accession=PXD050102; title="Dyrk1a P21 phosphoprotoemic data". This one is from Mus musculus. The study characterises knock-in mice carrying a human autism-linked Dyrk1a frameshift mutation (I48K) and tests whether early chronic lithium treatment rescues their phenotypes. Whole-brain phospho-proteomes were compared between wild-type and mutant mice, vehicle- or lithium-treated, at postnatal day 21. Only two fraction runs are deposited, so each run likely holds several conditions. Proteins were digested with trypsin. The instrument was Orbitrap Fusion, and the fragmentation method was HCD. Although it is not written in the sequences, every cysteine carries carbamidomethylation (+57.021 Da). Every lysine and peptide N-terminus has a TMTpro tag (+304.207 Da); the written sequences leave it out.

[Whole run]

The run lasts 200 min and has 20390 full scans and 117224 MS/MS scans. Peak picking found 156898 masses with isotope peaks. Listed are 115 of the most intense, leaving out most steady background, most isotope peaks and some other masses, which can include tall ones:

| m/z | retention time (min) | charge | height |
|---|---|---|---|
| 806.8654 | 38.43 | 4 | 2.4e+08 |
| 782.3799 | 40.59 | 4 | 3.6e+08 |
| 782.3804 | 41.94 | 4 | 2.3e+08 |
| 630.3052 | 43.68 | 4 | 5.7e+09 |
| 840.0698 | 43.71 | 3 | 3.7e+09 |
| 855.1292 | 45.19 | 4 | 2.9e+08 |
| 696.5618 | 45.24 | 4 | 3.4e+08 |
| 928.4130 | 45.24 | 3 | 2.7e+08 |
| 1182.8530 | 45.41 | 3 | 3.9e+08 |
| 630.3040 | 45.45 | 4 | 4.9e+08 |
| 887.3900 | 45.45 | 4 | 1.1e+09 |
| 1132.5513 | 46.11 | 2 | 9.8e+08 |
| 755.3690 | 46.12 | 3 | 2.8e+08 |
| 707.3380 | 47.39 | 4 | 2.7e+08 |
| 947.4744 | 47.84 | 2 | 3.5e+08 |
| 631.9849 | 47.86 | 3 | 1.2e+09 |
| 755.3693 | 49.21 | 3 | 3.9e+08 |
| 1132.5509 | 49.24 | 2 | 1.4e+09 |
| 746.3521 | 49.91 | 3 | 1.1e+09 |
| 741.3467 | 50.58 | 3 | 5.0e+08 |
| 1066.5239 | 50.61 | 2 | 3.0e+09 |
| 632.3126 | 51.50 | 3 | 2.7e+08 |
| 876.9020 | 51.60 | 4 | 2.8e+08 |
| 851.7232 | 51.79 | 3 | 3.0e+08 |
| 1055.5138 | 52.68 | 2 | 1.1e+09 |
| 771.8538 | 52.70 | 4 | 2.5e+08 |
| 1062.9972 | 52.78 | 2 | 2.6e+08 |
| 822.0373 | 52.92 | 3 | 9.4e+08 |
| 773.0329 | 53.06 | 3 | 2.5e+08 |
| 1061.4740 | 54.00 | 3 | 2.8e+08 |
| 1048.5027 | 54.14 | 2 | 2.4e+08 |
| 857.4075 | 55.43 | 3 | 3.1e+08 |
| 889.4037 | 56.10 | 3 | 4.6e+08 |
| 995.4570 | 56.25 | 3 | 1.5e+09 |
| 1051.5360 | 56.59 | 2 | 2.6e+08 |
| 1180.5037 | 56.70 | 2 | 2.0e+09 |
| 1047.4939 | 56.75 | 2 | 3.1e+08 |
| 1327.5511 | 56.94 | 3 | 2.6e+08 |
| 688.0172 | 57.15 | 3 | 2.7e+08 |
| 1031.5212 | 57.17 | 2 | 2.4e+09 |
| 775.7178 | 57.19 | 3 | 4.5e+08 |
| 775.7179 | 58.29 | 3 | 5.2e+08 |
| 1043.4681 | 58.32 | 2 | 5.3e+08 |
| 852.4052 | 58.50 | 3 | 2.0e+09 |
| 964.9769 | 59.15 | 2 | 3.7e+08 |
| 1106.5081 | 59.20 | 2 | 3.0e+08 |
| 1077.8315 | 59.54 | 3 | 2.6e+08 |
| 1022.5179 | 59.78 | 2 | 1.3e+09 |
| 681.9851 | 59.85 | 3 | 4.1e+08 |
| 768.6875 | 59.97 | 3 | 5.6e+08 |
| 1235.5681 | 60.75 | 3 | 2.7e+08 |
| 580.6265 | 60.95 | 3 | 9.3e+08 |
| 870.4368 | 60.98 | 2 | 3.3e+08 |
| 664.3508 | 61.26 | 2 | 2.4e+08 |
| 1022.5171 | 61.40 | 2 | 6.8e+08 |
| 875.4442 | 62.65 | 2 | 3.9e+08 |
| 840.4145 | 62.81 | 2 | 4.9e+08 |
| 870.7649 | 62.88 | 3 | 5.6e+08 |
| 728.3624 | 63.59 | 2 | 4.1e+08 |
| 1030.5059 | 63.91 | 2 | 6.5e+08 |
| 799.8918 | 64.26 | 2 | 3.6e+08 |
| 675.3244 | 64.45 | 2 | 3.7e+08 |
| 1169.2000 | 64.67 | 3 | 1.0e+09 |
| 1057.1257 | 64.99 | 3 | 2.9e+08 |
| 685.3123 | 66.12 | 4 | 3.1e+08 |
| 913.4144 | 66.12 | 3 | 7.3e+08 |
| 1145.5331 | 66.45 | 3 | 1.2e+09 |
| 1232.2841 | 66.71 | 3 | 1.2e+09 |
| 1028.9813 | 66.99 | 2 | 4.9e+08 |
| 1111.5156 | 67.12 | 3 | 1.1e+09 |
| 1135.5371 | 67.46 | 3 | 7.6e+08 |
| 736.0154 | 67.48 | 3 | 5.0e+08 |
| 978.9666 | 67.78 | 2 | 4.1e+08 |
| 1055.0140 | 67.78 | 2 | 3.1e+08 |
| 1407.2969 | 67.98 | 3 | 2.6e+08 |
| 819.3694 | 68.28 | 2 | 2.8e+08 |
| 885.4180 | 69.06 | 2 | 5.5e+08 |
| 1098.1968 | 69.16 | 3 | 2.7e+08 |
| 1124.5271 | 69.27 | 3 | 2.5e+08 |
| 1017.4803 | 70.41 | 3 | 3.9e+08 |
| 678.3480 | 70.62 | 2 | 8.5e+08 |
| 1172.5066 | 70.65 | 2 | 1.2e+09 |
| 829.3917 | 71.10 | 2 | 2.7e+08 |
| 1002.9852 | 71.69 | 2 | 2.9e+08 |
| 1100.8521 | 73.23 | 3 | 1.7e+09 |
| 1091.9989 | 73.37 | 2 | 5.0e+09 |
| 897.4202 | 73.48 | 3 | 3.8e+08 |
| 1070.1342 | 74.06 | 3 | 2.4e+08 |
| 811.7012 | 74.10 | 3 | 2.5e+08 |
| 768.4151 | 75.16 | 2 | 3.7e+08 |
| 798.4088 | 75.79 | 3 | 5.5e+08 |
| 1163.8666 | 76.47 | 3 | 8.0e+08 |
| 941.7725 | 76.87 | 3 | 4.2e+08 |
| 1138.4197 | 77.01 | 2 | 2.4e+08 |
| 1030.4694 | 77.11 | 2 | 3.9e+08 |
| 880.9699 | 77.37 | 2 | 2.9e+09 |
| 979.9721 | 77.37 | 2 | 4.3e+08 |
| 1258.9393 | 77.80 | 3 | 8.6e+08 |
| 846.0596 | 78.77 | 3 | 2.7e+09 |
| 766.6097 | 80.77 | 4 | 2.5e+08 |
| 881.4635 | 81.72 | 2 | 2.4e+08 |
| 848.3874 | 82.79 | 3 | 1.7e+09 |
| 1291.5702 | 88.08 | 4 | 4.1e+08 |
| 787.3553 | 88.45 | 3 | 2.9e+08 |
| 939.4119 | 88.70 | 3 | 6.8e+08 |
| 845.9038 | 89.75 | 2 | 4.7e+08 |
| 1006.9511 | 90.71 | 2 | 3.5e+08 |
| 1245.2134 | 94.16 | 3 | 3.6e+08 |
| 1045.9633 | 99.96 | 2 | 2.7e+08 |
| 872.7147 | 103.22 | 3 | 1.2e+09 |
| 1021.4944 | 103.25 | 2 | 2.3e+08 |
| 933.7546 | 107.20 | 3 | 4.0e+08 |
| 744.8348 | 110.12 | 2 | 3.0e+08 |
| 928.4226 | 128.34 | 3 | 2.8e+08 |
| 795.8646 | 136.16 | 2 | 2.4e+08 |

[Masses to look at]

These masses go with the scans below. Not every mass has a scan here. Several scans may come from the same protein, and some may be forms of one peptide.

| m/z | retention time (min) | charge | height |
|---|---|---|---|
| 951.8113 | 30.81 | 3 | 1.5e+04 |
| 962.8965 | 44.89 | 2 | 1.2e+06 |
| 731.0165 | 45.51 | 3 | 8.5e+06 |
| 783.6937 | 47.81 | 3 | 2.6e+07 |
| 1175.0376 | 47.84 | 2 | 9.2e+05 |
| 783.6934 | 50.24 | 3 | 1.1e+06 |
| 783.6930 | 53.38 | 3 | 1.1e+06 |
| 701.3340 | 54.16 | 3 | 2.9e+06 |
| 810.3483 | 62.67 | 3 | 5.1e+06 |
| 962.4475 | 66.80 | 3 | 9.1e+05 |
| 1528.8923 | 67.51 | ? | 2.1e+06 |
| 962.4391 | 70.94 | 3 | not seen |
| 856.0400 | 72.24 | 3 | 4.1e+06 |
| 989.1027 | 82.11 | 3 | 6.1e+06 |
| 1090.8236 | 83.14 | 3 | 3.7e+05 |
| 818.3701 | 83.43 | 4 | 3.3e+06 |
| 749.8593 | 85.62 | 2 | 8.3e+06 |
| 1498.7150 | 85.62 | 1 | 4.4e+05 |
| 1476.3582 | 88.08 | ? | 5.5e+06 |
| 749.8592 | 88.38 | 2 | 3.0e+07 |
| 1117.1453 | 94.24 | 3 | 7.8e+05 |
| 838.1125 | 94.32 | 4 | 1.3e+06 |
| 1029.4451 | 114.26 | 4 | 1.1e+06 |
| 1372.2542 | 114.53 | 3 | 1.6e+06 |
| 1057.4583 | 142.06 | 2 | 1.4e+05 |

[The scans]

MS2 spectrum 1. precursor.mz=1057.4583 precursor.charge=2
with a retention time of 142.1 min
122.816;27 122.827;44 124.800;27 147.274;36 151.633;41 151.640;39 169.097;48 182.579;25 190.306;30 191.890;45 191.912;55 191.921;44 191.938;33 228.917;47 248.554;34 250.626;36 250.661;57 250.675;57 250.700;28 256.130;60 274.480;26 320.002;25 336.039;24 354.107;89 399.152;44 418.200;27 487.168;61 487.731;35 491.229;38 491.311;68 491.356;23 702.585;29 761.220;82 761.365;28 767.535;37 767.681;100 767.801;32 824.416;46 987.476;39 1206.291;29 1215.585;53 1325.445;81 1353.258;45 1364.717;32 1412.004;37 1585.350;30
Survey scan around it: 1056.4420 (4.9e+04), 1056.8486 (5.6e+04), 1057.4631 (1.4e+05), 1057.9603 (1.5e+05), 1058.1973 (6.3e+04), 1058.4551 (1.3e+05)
Ions assigned: no assignments
Shortlist: no peptide assigned

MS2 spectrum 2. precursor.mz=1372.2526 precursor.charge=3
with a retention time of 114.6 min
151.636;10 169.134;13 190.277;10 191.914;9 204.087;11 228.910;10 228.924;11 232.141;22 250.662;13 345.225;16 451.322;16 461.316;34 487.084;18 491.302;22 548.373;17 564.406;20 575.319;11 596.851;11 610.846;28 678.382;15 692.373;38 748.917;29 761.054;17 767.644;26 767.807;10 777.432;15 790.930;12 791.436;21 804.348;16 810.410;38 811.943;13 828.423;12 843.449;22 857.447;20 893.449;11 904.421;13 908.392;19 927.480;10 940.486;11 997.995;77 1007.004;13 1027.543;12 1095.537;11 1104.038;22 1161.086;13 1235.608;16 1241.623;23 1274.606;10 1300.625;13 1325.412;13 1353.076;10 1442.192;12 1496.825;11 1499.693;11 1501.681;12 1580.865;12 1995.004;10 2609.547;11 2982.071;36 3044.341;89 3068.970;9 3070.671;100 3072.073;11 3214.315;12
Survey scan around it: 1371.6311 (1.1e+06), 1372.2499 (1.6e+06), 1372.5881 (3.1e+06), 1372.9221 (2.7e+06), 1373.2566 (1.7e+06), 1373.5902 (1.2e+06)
Ions assigned: y2 = 232.141, y3 = 345.225, y5 = 575.319, b1 = 461.316, b9^2 = 610.846, b10^2 = 692.373, b11 = 1496.825, b11^2 = 748.917, b12^2 = 777.432, b13^2 = 857.447, y8-H3PO4 = 908.392, b15-H3PO4^2 = 940.486, b16-H3PO4 = 1995.004, b16-H3PO4^2 = 997.995, b18-H3PO4^2 = 1104.038
Shortlist:
1. RPPGVHNSAYIGCPS[+79.9663]DPDLPADVQT[+79.9663]PS[+79.9663]S[+79.9663]TELGR - more likely than not
2. RPPGVHNSAYIGCPS[+79.9663]DPDLPADVQT[+79.9663]PS[+79.9663]ST[+79.9663]ELGR - less likely
3. RPPGVHNSAYIGCPS[+79.9663]DPDLPADVQT[+79.9663]PSS[+79.9663]T[+79.9663]ELGR - less likely
Same sequence; the site is what is uncertain.

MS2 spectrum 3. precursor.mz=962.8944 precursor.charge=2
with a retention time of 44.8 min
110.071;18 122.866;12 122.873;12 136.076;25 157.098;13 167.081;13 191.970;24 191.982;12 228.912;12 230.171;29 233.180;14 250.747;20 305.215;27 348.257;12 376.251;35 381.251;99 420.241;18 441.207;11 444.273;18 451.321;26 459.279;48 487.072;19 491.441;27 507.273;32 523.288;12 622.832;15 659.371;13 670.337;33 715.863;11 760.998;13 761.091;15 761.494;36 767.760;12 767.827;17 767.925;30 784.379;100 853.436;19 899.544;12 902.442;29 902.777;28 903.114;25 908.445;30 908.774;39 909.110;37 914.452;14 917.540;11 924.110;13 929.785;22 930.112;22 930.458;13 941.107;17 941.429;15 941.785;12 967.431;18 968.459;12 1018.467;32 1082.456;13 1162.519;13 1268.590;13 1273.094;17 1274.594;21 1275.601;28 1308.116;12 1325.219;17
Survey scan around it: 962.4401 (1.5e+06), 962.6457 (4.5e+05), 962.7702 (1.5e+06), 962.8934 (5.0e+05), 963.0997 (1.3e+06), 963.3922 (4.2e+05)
Ions assigned: no assignments
Shortlist: none found

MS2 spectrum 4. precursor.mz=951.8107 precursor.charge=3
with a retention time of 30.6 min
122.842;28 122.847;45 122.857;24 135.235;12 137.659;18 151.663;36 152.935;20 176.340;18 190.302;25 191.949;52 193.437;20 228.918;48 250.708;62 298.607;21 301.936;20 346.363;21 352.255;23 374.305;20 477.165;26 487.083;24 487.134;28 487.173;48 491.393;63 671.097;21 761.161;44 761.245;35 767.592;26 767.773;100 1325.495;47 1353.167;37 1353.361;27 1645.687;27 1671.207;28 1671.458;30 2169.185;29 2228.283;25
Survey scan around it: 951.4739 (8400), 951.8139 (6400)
Ions assigned: no assignments
Shortlist: no reliable match

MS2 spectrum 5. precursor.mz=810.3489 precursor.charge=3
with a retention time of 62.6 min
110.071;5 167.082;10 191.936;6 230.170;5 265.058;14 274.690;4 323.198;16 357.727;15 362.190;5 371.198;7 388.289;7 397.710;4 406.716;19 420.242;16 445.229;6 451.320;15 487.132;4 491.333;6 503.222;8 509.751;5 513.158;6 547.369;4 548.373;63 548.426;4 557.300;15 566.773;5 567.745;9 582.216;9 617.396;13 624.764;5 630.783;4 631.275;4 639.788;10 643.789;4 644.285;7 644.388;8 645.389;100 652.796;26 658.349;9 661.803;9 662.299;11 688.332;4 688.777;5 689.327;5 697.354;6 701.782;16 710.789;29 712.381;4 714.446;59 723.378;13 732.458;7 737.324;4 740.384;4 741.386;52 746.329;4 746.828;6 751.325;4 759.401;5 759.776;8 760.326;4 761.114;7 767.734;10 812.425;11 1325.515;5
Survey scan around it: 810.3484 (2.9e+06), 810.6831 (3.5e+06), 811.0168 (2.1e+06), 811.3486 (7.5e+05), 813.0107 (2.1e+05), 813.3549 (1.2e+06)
Ions assigned: y1 = 451.320, y2 = 548.373, y2^2 = 274.690, y4 = 812.425, y4^2 = 406.716, b1 = 420.242, b2 = 557.300, b3 = 658.349, b10^2 = 759.776, y3-H3PO4 = 617.396, y3-H2O = 697.354, y4-H3PO4 = 714.446, y4-H3PO4^2 = 357.727, y4-H2O^2 = 397.710, b4-H3PO4 = 741.386, b4-H3PO4^2 = 371.198, b6-H3PO4^2 = 503.222, b7-H3PO4^2 = 567.745, b8-H3PO4^2 = 624.764, b10-H3PO4^2 = 710.789, b11-H3PO4^2 = 760.326, internal PS[+79.9663] = 265.058, imm H = 110.071
Shortlist:
1. DHTT[+79.9663]PS[+79.9663]ENGDVPS[+79.9663]PK - highly likely

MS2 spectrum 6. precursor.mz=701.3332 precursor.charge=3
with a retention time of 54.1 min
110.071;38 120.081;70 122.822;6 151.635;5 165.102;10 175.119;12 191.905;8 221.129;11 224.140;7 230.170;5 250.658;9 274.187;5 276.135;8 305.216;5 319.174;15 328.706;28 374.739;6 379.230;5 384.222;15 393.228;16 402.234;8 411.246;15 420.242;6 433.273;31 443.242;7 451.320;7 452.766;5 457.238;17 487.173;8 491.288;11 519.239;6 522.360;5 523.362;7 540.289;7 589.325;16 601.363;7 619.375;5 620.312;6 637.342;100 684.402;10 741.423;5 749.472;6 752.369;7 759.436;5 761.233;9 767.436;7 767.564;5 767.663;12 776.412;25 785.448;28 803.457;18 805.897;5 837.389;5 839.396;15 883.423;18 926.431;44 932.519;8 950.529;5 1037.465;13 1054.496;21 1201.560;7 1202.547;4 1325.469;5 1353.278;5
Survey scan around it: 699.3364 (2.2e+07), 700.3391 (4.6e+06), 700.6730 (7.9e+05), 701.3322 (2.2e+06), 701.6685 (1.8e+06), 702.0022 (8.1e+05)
Ions assigned: y1 = 175.119, y2 = 274.187, y3 = 411.246, y4 = 540.289, y5 = 637.342, y5^2 = 319.174, y6 = 752.369, y7 = 839.396, y8 = 926.431, y9 = 1054.496, y10 = 1201.560, b1 = 433.273, y5-NH3 = 620.312, y9-NH3 = 1037.465, y9-NH3^2 = 519.239, b3-H3PO4 = 589.325, b5-H3PO4 = 803.457, b5-H2O = 883.423, b6-H3PO4 = 950.529, internal FQ = 276.135, imm H = 110.071, imm F = 120.081, cleaved tag = 305.216
Shortlist:
1. QSS[+79.9663]LTFQSSDPEHVR - about even
2. QS[+79.9663]SLTFQSSDPEHVR - about even
Same sequence; the site is what is uncertain.

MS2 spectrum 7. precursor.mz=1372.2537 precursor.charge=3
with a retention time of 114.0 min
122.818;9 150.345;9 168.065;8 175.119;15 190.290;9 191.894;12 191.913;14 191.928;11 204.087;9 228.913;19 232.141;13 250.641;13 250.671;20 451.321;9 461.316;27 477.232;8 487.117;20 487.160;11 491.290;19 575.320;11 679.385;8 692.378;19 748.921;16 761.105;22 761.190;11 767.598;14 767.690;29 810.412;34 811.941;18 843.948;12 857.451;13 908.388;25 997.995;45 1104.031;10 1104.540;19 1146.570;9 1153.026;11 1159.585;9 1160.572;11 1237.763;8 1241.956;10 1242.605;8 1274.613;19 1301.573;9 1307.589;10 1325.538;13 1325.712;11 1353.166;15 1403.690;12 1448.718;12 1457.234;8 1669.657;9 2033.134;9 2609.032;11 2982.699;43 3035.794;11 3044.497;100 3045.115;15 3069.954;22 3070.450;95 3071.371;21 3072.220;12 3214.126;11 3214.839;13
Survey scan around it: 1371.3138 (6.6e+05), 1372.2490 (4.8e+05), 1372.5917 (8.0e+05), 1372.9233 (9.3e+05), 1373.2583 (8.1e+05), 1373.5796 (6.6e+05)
Ions assigned: y1 = 175.119, y2 = 232.141, y5 = 575.320, b1 = 461.316, b10^2 = 692.378, b11^2 = 748.921, b13^2 = 857.451, b18^2 = 1153.026, y8-H3PO4 = 908.388, b16-H3PO4^2 = 997.995, b18-H3PO4^2 = 1104.031, b19-H3PO4^2 = 1160.572, b18-H3PO4^2 isotope = 1104.540
Shortlist:
1. RPPGVHNSAYIGCPS[+79.9663]DPDLPADVQT[+79.9663]PS[+79.9663]S[+79.9663]TELGR - about even
2. RPPGVHNSAYIGCPS[+79.9663]DPDLPADVQT[+79.9663]PS[+79.9663]ST[+79.9663]ELGR - less likely
3. RPPGVHNSAYIGCPS[+79.9663]DPDLPADVQT[+79.9663]PSS[+79.9663]T[+79.9663]ELGR - less likely
Same sequence; the site is what is uncertain.

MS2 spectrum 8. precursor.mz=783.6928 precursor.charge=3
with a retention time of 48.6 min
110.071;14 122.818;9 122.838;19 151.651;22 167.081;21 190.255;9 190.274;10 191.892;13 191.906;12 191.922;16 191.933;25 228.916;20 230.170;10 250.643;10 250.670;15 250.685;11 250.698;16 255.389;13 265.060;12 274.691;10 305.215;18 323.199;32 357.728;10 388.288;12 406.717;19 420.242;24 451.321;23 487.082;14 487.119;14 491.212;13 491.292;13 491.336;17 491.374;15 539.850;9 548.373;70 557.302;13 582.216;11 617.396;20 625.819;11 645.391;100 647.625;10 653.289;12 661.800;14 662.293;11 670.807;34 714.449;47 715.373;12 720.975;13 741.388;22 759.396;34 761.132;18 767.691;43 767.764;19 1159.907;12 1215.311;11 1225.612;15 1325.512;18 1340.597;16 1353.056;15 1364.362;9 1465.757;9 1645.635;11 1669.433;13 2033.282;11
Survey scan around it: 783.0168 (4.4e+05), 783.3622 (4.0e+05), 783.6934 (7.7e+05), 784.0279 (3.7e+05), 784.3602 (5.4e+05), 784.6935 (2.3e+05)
Against scan 5, the neutral mass is about 79.97 Da lighter. The peaks in common include that scan's b1, b2, y1, y2, y2^2 and y4^2.
Ions assigned: y1 = 451.321, y2 = 548.373, y2^2 = 274.691, y3 = 715.373, y4^2 = 406.717, b1 = 420.242, b2 = 557.302, b4 = 759.396, y3-H3PO4 = 617.396, y4-H3PO4 = 714.449, y4-H3PO4^2 = 357.728, b4-H2O = 741.388, b10-H3PO4 = 1340.597, b10-H3PO4^2 = 670.807, imm H = 110.071, cleaved tag = 305.215
Shortlist:
1. DHTTPS[+79.9663]ENGDVPS[+79.9663]PK - highly likely
2. DHTT[+79.9663]PSENGDVPS[+79.9663]PK - less likely
Same sequence; the site is what is uncertain.

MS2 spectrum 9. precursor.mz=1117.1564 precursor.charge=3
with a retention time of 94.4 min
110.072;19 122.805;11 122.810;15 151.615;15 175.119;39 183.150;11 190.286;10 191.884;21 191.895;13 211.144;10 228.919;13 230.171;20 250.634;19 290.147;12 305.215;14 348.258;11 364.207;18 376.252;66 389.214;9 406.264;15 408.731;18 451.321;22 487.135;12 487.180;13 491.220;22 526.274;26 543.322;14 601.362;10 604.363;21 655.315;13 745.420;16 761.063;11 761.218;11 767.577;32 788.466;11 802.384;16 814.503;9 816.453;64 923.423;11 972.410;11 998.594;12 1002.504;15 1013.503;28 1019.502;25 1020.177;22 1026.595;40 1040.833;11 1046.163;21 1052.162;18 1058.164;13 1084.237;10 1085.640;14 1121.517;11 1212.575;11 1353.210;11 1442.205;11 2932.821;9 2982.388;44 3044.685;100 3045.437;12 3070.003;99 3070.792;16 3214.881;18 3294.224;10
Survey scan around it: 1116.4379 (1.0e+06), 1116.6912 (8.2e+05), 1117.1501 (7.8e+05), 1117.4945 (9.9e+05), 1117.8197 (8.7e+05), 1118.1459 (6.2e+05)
Ions assigned: y1 = 175.119, y2 = 290.147, y3 = 389.214, y4 = 526.274, y5 = 655.315, y6 = 802.384, y8 = 1002.504, b1 = 376.252, b3 = 601.362, b5 = 745.420, b6 = 816.453, b8 = 1026.595, a1 = 348.258, a8 = 998.594, imm H = 110.072, cleaved tag = 305.215
Shortlist:
1. APQSGAPLPSS[+79.9663]GNEQHS[+79.9663]S[+79.9663]ASIFEHVDR - less likely
2. APQSGAPLPS[+79.9663]SGNEQHS[+79.9663]S[+79.9663]ASIFEHVDR - less likely
3. APQSGAPLPS[+79.9663]S[+79.9663]GNEQHS[+79.9663]SASIFEHVDR - less likely
4. APQSGAPLPS[+79.9663]S[+79.9663]GNEQHSS[+79.9663]ASIFEHVDR - less likely
Same sequence; the site is what is uncertain.

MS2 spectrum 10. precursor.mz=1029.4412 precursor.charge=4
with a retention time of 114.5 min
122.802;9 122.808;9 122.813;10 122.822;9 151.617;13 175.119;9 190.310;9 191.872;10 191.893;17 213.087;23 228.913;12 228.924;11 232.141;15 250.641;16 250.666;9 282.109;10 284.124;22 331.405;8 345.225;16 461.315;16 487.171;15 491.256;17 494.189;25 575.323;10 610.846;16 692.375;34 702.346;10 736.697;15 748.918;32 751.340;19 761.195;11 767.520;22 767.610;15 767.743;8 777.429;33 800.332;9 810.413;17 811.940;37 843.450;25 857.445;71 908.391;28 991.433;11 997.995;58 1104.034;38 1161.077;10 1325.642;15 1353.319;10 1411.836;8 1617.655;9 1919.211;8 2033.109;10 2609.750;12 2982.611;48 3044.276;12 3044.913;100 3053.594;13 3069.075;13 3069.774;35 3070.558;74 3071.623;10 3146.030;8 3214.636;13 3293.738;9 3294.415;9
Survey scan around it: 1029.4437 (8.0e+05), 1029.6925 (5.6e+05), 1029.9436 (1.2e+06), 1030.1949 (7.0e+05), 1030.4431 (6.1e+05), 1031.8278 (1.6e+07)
Ions assigned: y1 = 175.119, y2 = 232.141, y3 = 345.225, b1 = 461.315, b9^2 = 610.846, b10^2 = 692.375, b11^2 = 748.918, b12^2 = 777.429, b13^2 = 857.445, y8-H3PO4 = 908.391, y14-H3PO4^2 = 800.332, b16-H3PO4^2 = 997.995, b18-H3PO4^2 = 1104.034, internal PAD = 284.124
Shortlist:
1. RPPGVHNSAYIGCPS[+79.9663]DPDLPADVQT[+79.9663]PS[+79.9663]S[+79.9663]TELGR - about even
2. RPPGVHNSAYIGCPS[+79.9663]DPDLPADVQT[+79.9663]PS[+79.9663]ST[+79.9663]ELGR - less likely
3. RPPGVHNSAYIGCPS[+79.9663]DPDLPADVQT[+79.9663]PSS[+79.9663]T[+79.9663]ELGR - less likely
Same sequence; the site is what is uncertain.

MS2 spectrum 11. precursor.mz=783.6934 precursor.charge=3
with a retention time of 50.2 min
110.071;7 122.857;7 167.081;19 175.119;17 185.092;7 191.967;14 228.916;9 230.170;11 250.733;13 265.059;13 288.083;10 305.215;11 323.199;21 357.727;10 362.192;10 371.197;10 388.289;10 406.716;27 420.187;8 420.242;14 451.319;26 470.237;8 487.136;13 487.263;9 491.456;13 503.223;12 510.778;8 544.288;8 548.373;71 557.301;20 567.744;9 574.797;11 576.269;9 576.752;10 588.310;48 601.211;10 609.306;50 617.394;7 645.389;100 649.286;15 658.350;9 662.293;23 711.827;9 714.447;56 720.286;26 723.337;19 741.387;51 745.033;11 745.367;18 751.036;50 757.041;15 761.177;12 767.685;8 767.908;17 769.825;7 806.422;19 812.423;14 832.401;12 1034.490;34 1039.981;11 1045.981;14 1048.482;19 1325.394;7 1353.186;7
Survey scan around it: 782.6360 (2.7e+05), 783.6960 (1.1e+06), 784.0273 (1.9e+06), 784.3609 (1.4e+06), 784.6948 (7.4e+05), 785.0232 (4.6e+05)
The same precursor as scan 8, but 2 min later. A modification may sit on another residue here, which would move the fragments between the two sites. Recurring here: scan 8's b1, b2, y1, y2 and y4^2.
Ions assigned: y1 = 451.319, y2 = 548.373, y4 = 812.423, y4^2 = 406.716, b1 = 420.242, b2 = 557.301, b3 = 658.350, b4^2 = 420.187, b7^2 = 576.752, y3-H3PO4 = 617.394, y4-H3PO4 = 714.447, y4-H3PO4^2 = 357.727, b4-H3PO4 = 741.387, b4-H3PO4^2 = 371.197, b6-H2O^2 = 503.223, b7-H2O^2 = 567.744, parent-H3PO4^3 = 751.036, imm H = 110.071, cleaved tag = 305.215
Shortlist:
1. DHTT[+79.9663]PSENGDVPS[+79.9663]PK - highly likely

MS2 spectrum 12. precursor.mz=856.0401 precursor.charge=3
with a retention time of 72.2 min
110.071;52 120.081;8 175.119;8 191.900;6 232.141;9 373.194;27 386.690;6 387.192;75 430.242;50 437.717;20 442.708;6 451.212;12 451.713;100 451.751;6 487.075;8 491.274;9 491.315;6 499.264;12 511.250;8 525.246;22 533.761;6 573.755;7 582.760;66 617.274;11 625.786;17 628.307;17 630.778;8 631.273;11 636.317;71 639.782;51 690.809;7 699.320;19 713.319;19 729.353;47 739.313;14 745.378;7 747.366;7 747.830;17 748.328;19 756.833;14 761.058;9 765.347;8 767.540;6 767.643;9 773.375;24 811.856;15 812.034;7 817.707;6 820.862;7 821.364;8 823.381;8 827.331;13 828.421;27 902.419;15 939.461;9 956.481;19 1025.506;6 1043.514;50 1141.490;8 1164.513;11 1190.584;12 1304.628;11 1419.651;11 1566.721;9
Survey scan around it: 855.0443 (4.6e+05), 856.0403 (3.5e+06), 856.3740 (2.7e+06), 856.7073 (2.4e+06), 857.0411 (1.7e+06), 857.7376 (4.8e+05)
Ions assigned: y1 = 175.119, y2 = 232.141, y4 = 430.242, y7 = 827.331, y10 = 1141.490, b3 = 636.317, b4 = 773.375, b4^2 = 387.192, b5 = 902.419, b5^2 = 451.713, b6^2 = 525.246, b7 = 1164.513, b7^2 = 582.760, b8^2 = 639.782, b9^2 = 713.319, b10^2 = 756.833, b11^2 = 820.862, y5-H3PO4 = 499.264, y6-H3PO4 = 628.307, y7-H3PO4 = 729.353, y8-H3PO4 = 828.421, y9-H3PO4 = 956.481, y10-H3PO4 = 1043.514, y11-H3PO4 = 1190.584, y12-H3PO4 = 1304.628, y13-H3PO4 = 1419.651, y14-H3PO4 = 1566.721, b5-H2O^2 = 442.708, b7-H2O^2 = 573.755, b8-H2O^2 = 630.778, b8-NH3^2 = 631.273, b10-H2O^2 = 747.830, b11-H2O^2 = 811.856, a4 = 745.378, parent-H3PO4^3 = 823.381, imm H = 110.071, imm F = 120.081, b10-H2O^2 isotope = 748.328, b11^2 isotope = 821.364
Shortlist:
1. ESDHEFDNFSQVTES[+79.9663]PTGR - almost certain

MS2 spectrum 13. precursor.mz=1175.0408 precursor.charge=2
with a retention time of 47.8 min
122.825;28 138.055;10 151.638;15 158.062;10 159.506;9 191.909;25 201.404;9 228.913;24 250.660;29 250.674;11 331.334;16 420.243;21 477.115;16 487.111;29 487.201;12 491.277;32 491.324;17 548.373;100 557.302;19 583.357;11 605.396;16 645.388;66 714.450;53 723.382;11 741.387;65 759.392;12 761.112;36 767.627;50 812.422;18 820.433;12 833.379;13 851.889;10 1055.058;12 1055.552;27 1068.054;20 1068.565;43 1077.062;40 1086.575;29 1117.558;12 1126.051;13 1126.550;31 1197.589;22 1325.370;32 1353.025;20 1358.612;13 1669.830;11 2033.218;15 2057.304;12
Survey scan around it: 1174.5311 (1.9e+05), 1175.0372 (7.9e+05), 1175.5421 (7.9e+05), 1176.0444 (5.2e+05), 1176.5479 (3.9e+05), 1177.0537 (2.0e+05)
Same neutral mass as scan 11, in a different charge state, but 2 min earlier. A modification may sit on another residue here, which would move the fragments between the two sites. Recurring here: scan 11's b1, b2, y2 and y4.
Ions assigned: y2 = 548.373, y4 = 812.422, y8 = 1197.589, b1 = 420.243, b2 = 557.302, b4 = 759.392, y4-H3PO4 = 714.450, b4-H2O = 741.387, parent-H3PO4^2 = 1126.051, parent-H3PO4^2 isotope = 1126.550
Shortlist:
1. DHTTPS[+79.9663]ENGDVPS[+79.9663]PK - more likely than not
2. DHTT[+79.9663]PSENGDVPS[+79.9663]PK - less likely
Same sequence; the site is what is uncertain.

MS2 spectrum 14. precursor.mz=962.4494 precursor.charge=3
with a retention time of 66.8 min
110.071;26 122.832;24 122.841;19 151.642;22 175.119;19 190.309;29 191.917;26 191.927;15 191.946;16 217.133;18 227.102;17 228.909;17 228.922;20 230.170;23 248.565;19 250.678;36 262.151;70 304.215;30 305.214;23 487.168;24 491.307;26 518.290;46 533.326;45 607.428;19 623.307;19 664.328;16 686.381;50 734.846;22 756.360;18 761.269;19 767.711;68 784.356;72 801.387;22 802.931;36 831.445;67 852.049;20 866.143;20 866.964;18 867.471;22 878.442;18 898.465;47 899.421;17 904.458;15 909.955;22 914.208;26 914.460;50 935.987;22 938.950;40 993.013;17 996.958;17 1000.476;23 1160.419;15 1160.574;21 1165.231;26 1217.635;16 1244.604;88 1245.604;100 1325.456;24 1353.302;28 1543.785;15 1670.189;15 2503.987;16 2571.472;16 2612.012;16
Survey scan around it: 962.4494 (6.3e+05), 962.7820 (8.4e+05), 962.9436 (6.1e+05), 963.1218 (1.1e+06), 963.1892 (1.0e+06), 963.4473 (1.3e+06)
Ions assigned: y1 = 175.119, y2 = 262.151, y6 = 664.328, y7 = 801.387, y9 = 1000.476, y11 = 1244.604, b5 = 784.356, b3-H3PO4 = 518.290, b5-H3PO4 = 686.381, a5 = 756.360, imm H = 110.071, cleaved tag = 305.214, y11 isotope = 1245.604
Shortlist:
1. SGS[+79.9663]PAPETTNESVPFAQHSSLDSR - highly likely
2. S[+79.9663]GSPAPETTNESVPFAQHSSLDSR - less likely
Same sequence; the site is what is uncertain.

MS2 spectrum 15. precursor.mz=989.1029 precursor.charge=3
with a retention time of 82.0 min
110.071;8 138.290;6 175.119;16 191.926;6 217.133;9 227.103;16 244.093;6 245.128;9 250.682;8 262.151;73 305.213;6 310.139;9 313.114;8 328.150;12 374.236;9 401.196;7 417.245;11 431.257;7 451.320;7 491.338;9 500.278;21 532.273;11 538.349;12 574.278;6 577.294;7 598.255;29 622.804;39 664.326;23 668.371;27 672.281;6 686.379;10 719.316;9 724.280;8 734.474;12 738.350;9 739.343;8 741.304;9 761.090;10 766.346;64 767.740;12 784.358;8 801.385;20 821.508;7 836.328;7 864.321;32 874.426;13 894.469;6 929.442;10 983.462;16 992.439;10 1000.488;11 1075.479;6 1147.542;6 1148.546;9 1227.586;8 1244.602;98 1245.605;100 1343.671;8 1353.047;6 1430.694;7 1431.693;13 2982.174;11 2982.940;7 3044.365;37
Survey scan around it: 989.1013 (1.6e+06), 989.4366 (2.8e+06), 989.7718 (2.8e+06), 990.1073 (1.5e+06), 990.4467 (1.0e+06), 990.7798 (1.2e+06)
Against scan 14, the neutral mass is about 79.96 Da heavier. Recurring here: that scan's y1, y2, y6, y7, y9 and y11. Moved by the same mass: scan 14's b5 to 864.321.
Ions assigned: y1 = 175.119, y2 = 262.151, y5 = 577.294, y6 = 664.326, y7 = 801.385, y7^2 = 401.196, y8 = 929.442, y9 = 1000.488, y10 = 1147.542, y10^2 = 574.278, y11 = 1244.602, y11^2 = 622.804, y12 = 1343.671, y13 = 1430.694, b5 = 864.321, y7-NH3 = 784.358, y9-NH3 = 983.462, y11-NH3 = 1227.586, b2-H3PO4 = 431.257, b3-H3PO4 = 598.255, b5-H3PO4 = 766.346, b7-H3PO4 = 992.439, a5 = 836.328, internal PF-CO = 217.133, internal PE = 227.103, internal NE = 244.093, internal PF = 245.128, internal PET-H2O = 310.139, internal PET = 328.150, internal PETTNE = 672.281, imm H = 110.071, cleaved tag = 305.213, y11 isotope = 1245.605
Shortlist:
1. S[+79.9663]GS[+79.9663]PAPETTNESVPFAQHSSLDSR - almost certain

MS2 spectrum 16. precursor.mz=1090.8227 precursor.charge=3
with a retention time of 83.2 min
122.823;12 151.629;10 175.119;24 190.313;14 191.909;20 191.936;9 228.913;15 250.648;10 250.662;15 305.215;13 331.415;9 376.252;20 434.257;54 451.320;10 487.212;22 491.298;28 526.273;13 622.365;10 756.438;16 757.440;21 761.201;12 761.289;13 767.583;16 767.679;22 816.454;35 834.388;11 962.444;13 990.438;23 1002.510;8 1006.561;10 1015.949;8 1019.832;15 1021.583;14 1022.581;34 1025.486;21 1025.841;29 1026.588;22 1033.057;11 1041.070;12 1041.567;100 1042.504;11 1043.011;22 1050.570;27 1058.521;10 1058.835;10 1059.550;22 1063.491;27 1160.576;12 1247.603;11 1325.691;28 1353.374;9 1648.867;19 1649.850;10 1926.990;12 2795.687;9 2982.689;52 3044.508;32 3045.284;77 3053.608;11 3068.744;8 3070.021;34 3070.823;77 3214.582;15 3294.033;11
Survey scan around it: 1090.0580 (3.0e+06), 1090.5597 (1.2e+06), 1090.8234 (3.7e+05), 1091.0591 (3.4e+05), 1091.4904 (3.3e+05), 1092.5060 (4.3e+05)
Ions assigned: y1 = 175.119, y4 = 526.273, y8 = 1002.510, y10 = 1160.576, y11 = 1247.603, b1 = 376.252, b6 = 816.454, b8 = 1026.588, cleaved tag = 305.215
Shortlist:
1. APQSGAPLPS[+79.9663]S[+79.9663]GNEQHSSASIFEHVDR isolated at M+1 - more likely than not
2. APQSGAPLPS[+79.9663]S[+79.9663]GN[+0.9840]EQHSSASIFEHVDR - less likely
3. APQSGAPLPS[+79.9663]S[+79.9663]GNEQ[+0.9840]HSSASIFEHVDR - less likely
Either deamidation, or the instrument picked a heavier isotope.

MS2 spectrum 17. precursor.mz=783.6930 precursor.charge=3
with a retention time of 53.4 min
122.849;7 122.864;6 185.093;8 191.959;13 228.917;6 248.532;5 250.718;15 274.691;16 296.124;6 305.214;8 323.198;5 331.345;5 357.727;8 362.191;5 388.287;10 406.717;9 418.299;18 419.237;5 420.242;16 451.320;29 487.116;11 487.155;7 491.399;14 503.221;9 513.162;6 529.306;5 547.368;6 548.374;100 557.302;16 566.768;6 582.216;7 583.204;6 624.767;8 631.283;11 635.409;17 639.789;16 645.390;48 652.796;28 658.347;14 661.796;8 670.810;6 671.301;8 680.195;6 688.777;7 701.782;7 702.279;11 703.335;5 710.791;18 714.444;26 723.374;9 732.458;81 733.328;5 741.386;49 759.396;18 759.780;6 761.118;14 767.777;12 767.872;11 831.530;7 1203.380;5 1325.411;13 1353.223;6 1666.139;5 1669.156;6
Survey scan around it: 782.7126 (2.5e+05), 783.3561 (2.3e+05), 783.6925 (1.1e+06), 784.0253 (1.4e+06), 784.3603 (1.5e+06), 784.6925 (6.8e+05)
The same precursor as scan 8, but 5 min later. A modification may sit on another residue here, which would move the fragments between the two sites. Shared peaks include scan 8's b1, b2, y1, y2 and y2^2.
Ions assigned: y1 = 451.320, y2 = 548.374, y2^2 = 274.691, y3 = 635.409, y4 = 732.458, y5 = 831.530, b1 = 420.242, b2 = 557.302, b3 = 658.347, b10^2 = 759.780, y4-H2O = 714.444, y4-H2O^2 = 357.727, b4-H3PO4 = 741.386, b6-H3PO4^2 = 503.221, b8-H3PO4^2 = 624.767, b10-H3PO4^2 = 710.791, a2 = 529.306, internal PS = 185.093, internal PS[+79.9663]ENGD = 680.195, cleaved tag = 305.214
Shortlist:
1. DHTT[+79.9663]PS[+79.9663]ENGDVPSPK - almost certain

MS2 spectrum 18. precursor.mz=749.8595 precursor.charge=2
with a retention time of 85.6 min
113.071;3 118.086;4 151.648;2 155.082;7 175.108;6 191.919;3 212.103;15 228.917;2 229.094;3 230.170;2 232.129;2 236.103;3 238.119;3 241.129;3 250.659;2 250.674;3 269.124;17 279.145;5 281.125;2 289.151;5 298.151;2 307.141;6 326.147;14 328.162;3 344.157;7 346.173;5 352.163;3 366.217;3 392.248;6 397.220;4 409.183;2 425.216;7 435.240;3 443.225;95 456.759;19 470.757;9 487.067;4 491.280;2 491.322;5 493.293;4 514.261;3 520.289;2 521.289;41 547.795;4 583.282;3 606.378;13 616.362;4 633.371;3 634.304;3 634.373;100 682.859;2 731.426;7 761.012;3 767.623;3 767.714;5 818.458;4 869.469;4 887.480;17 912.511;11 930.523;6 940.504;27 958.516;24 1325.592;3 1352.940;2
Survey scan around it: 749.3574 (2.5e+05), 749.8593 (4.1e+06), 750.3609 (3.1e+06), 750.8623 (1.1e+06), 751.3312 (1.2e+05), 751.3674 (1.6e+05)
Ions assigned: y1 = 118.086, y2 = 175.108, y3 = 232.129, y4 = 289.151, y5 = 346.173, y6 = 443.225, y7 = 514.261, b1 = 392.248, b2 = 521.289, b3 = 634.373, b4 = 731.426, b5 = 818.458, y8-H3PO4 = 583.282, b3-H2O = 616.362, b6-H3PO4 = 887.480, b7-H3PO4 = 958.516, a2 = 493.293, a3 = 606.378, internal PG = 155.082, internal PGG = 212.103, internal GGGG = 229.094, internal PGGG = 269.124, internal PGGGG = 326.147
Shortlist:
1. SELPSS[+79.9663]APGGGGV - almost certain

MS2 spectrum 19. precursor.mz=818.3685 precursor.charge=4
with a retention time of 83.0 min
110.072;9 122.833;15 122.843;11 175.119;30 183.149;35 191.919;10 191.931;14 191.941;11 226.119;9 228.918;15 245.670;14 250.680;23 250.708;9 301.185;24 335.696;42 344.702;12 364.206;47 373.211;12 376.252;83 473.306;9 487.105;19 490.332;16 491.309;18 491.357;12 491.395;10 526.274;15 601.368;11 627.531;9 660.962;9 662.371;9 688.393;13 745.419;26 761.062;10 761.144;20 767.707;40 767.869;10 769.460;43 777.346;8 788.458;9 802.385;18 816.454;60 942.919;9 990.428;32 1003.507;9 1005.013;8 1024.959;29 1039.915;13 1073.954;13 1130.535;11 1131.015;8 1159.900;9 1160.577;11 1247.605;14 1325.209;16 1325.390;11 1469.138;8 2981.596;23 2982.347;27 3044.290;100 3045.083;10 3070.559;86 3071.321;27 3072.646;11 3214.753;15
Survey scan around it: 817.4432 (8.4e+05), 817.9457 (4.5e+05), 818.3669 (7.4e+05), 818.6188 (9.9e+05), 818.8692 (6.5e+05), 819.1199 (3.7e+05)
Ions assigned: y1 = 175.119, y4 = 526.274, y6 = 802.385, y10 = 1160.577, y11 = 1247.605, y17^2 = 990.428, b1 = 376.252, b2 = 473.306, b3 = 601.368, b4 = 688.393, b5 = 745.419, b6 = 816.454, a6 = 788.458, internal GAP = 226.119, imm H = 110.072
Shortlist:
1. APQSGAPLPS[+79.9663]S[+79.9663]GNEQHSSASIFEHVDR isolated at M+1 - about even
2. APQSGAPLPS[+79.9663]S[+79.9663]GN[+0.9840]EQHSSASIFEHVDR - less likely
3. APQSGAPLPS[+79.9663]S[+79.9663]GNEQ[+0.9840]HSSASIFEHVDR - less likely
Either deamidation, or the instrument picked a heavier isotope.

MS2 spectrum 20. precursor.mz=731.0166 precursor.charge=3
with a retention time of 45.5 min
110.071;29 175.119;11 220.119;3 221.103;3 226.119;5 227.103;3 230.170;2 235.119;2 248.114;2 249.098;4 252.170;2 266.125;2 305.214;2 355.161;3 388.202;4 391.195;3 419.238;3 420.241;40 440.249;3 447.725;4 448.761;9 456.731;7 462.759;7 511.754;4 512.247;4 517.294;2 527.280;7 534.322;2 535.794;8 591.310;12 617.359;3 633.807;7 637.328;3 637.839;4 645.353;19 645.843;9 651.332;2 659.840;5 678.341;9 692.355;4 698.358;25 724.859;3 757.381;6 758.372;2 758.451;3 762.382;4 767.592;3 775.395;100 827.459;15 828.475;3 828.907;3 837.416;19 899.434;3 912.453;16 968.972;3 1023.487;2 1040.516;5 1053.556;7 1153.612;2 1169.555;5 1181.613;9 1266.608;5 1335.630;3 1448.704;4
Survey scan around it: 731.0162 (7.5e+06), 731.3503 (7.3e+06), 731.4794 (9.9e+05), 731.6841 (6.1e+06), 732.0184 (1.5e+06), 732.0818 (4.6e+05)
Ions assigned: y1 = 175.119, y3 = 391.195, y5 = 591.310, y6 = 678.341, y7 = 775.395, y7^2 = 388.202, y8 = 912.453, y8^2 = 456.731, y9 = 1040.516, y10 = 1169.555, y11 = 1266.608, y11^2 = 633.807, b1 = 420.241, b2 = 517.294, b3 = 645.353, y7-H2O = 757.381, y7-NH3 = 758.372, y8-H2O^2 = 447.725, y9-NH3 = 1023.487, y9-H2O^2 = 511.754, y9-NH3^2 = 512.247, y12-H3PO4 = 1335.630, y13-H3PO4 = 1448.704, y13-H3PO4^2 = 724.859, y15-H3PO4^2 = 837.416, b5-H3PO4 = 827.459, b7-H3PO4 = 1053.556, b8-H3PO4 = 1181.613, b9-H3PO4^2 = 659.840, a3 = 617.359, parent-H3PO4^3 = 698.358, internal PQ = 226.119, internal PE = 227.103, internal HP = 235.119, internal QH = 266.125, internal PEQ = 355.161, imm H = 110.071, cleaved tag = 305.214
Shortlist:
1. DPQLS[+79.9663]PEQHPSSLSER - almost certain

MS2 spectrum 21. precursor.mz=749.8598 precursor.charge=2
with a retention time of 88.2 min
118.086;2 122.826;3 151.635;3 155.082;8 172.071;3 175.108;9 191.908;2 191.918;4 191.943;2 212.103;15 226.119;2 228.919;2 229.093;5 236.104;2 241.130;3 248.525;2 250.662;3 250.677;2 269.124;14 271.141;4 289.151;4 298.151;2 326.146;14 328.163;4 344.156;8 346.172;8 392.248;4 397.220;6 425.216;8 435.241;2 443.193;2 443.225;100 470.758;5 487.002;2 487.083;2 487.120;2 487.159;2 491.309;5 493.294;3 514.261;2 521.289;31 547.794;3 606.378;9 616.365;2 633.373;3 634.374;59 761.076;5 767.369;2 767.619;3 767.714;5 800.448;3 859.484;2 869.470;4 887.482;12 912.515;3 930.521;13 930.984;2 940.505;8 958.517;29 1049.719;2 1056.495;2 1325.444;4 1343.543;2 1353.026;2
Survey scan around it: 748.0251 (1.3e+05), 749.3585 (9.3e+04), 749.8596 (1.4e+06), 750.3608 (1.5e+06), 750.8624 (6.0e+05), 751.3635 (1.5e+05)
The same precursor as scan 18, but 3 min later. A modification may sit on another residue here, which would move the fragments between the two sites. Recurring here: scan 18's b2, b3, y1, y2, y4, y5, y6 and y7.
Ions assigned: y1 = 118.086, y2 = 175.108, y4 = 289.151, y5 = 346.172, y6 = 443.225, y7 = 514.261, b1 = 392.248, b2 = 521.289, b3 = 634.374, b7 = 1056.495, y4-H2O = 271.141, y10-H3PO4 = 767.369, b3-H2O = 616.365, b5-H3PO4 = 800.448, b6-H3PO4 = 887.482, b7-H3PO4 = 958.517, a2 = 493.294, a3 = 606.378, internal PG = 155.082, internal GGG = 172.071, internal PGG = 212.103, internal APG = 226.119, internal GGGG = 229.093, internal PGGG = 269.124, internal PGGGG = 326.146
Shortlist:
1. SELPS[+79.9663]SAPGGGGV - about even
2. SELPSS[+79.9663]APGGGGV - about even
Same sequence; the site is what is uncertain.

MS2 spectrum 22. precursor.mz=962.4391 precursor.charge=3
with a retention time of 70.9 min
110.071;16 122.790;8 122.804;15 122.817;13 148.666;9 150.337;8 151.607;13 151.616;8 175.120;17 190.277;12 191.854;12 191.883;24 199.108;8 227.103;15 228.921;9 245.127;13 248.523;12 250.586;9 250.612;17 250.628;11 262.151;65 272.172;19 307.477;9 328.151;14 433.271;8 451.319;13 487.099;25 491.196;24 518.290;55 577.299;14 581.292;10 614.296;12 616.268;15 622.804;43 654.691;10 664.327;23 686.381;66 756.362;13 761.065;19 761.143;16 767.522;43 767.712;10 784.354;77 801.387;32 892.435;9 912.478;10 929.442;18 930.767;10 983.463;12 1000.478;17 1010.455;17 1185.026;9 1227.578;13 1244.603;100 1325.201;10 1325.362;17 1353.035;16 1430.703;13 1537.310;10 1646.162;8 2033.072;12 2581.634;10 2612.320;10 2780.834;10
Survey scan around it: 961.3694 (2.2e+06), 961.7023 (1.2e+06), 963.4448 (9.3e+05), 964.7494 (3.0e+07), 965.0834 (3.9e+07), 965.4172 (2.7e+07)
Same precursor as scan 14, but 4 min later. Shared peaks include scan 14's b5, y1, y2, y6, y7, y9 and y11.
Ions assigned: y1 = 175.120, y2 = 262.151, y5 = 577.299, y6 = 664.327, y7 = 801.387, y8 = 929.442, y9 = 1000.478, y11 = 1244.603, y11^2 = 622.804, y13 = 1430.703, b3 = 616.268, b5 = 784.354, b7 = 1010.455, y2-NH3 = 245.127, y9-NH3 = 983.463, y11-NH3 = 1227.578, y11-NH3^2 = 614.296, b3-H3PO4 = 518.290, b5-H3PO4 = 686.381, b7-H3PO4 = 912.478, a5 = 756.362, internal PE-CO = 199.108, internal PE = 227.103, internal PET = 328.151, imm H = 110.071
Shortlist:
1. SGS[+79.9663]PAPETTNESVPFAQHSSLDSR - more likely than not
2. S[+79.9663]GSPAPETTNESVPFAQHSSLDSR - less likely
Same sequence; the site is what is uncertain.

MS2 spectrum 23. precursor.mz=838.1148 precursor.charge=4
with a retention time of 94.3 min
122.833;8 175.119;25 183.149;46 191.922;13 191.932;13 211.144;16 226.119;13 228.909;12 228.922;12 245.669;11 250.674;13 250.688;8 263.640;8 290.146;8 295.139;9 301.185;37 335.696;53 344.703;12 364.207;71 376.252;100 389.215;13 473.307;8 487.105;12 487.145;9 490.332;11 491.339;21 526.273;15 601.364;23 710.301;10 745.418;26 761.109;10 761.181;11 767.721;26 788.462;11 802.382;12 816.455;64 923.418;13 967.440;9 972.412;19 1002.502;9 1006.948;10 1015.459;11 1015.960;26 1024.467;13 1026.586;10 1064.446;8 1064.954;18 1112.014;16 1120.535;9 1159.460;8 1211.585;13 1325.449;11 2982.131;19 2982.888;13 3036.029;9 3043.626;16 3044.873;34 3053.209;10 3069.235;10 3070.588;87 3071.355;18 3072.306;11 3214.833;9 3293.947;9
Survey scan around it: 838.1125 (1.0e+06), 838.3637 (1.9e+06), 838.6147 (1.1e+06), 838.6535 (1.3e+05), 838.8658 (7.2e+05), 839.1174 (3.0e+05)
Ions assigned: y1 = 175.119, y2 = 290.146, y3 = 389.215, y4 = 526.273, y4^2 = 263.640, y6 = 802.382, y8 = 1002.502, b1 = 376.252, b2 = 473.307, b3 = 601.364, b5 = 745.418, b6 = 816.455, b8 = 1026.586, a6 = 788.462, internal GAP = 226.119
Shortlist:
1. APQSGAPLPS[+79.9663]SGNEQHS[+79.9663]S[+79.9663]ASIFEHVDR - less likely
2. APQSGAPLPSS[+79.9663]GNEQHS[+79.9663]S[+79.9663]ASIFEHVDR - less likely
3. APQSGAPLPS[+79.9663]S[+79.9663]GNEQHS[+79.9663]SASIFEHVDR - less likely
4. APQSGAPLPS[+79.9663]S[+79.9663]GNEQHSS[+79.9663]ASIFEHVDR - less likely
Same sequence; the site is what is uncertain.

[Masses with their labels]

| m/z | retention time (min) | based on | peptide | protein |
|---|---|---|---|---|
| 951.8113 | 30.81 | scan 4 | not assigned | - |
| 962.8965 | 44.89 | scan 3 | not assigned | - |
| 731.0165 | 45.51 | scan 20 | DPQLS[+79.9663]PEQHPSSLSER | Cobll1 |
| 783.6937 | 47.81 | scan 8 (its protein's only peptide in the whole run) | DHTTPS[+79.9663]ENGDVPS[+79.9663]PK (site uncertain) | Kiaa1549 (rests on one peptide) |
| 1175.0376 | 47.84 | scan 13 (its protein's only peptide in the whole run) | DHTTPS[+79.9663]ENGDVPS[+79.9663]PK (site uncertain) | Kiaa1549 (rests on one peptide) |
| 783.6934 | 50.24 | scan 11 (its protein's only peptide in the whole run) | DHTT[+79.9663]PSENGDVPS[+79.9663]PK | Kiaa1549 (rests on one peptide) |
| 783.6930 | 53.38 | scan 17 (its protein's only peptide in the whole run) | DHTT[+79.9663]PS[+79.9663]ENGDVPSPK | Kiaa1549 (rests on one peptide) |
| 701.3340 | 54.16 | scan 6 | QSS[+79.9663]LTFQSSDPEHVR (site uncertain) | Cobll1 |
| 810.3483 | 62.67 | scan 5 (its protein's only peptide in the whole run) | DHTT[+79.9663]PS[+79.9663]ENGDVPS[+79.9663]PK | Kiaa1549 (rests on one peptide) |
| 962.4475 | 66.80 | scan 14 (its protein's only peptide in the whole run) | SGS[+79.9663]PAPETTNESVPFAQHSSLDSR (site uncertain) | Setd1a (rests on one peptide) |
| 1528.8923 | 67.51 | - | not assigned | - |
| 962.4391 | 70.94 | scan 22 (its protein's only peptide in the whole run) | SGS[+79.9663]PAPETTNESVPFAQHSSLDSR (site uncertain) | Setd1a (rests on one peptide) |
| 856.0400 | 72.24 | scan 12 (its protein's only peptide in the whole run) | ESDHEFDNFSQVTES[+79.9663]PTGR | Pan2 (rests on one peptide) |
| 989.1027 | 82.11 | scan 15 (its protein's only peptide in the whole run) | S[+79.9663]GS[+79.9663]PAPETTNESVPFAQHSSLDSR | Setd1a (rests on one peptide) |
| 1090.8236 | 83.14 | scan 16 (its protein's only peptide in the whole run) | APQSGAPLPS[+79.9663]S[+79.9663]GNEQHSSASIFEHVDR isolated at M+1 (uncertain) | Kiaa1549 (rests on one peptide) |
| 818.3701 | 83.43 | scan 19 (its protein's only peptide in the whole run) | APQSGAPLPS[+79.9663]S[+79.9663]GNEQHSSASIFEHVDR isolated at M+1 (uncertain) | Kiaa1549 (rests on one peptide) |
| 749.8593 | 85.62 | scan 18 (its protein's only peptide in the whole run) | SELPSS[+79.9663]APGGGGV | Fxyd7 (rests on one peptide) |
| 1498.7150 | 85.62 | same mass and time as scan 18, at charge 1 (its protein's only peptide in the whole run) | SELPSS[+79.9663]APGGGGV | Fxyd7 (rests on one peptide) |
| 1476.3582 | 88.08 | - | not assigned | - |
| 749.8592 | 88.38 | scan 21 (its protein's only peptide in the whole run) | SELPS[+79.9663]SAPGGGGV (site uncertain) | Fxyd7 (rests on one peptide) |
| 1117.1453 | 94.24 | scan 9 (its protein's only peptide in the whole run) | APQSGAPLPSS[+79.9663]GNEQHS[+79.9663]S[+79.9663]ASIFEHVDR (only a guess) | Kiaa1549, if the peptide is right (rests on one peptide) |
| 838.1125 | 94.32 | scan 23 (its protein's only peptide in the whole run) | APQSGAPLPS[+79.9663]SGNEQHS[+79.9663]S[+79.9663]ASIFEHVDR (site uncertain) | Kiaa1549 (rests on one peptide) |
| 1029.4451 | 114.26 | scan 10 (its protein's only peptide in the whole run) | RPPGVHNSAYIGCPS[+79.9663]DPDLPADVQT[+79.9663]PS[+79.9663]S[+79.9663]TELGR (site uncertain) | Kiaa1549 (rests on one peptide) |
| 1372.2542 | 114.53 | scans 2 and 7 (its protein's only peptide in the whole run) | RPPGVHNSAYIGCPS[+79.9663]DPDLPADVQT[+79.9663]PS[+79.9663]S[+79.9663]TELGR (site uncertain) | Kiaa1549 (rests on one peptide) |
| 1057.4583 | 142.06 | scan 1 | not assigned | - |

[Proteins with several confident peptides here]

- Scans 2, 5, 7, 8, 10, 11, 13, 16, 17, 19 and 23: 3 peptides of UPF0606 protein KIAA1549 (Kiaa1549, Q68FD9). These scans cover residues 1372-1386, 1434-1460 and 1619-1651 of its 1940 residues. Scan 9 may belong here too.
- Scans 6 and 20: 2 peptides of Cordon-bleu protein-like 1 (Cobll1, Q3UMF0). These scans cover residues 989-1004 and 1213-1227 of its 1273 residues.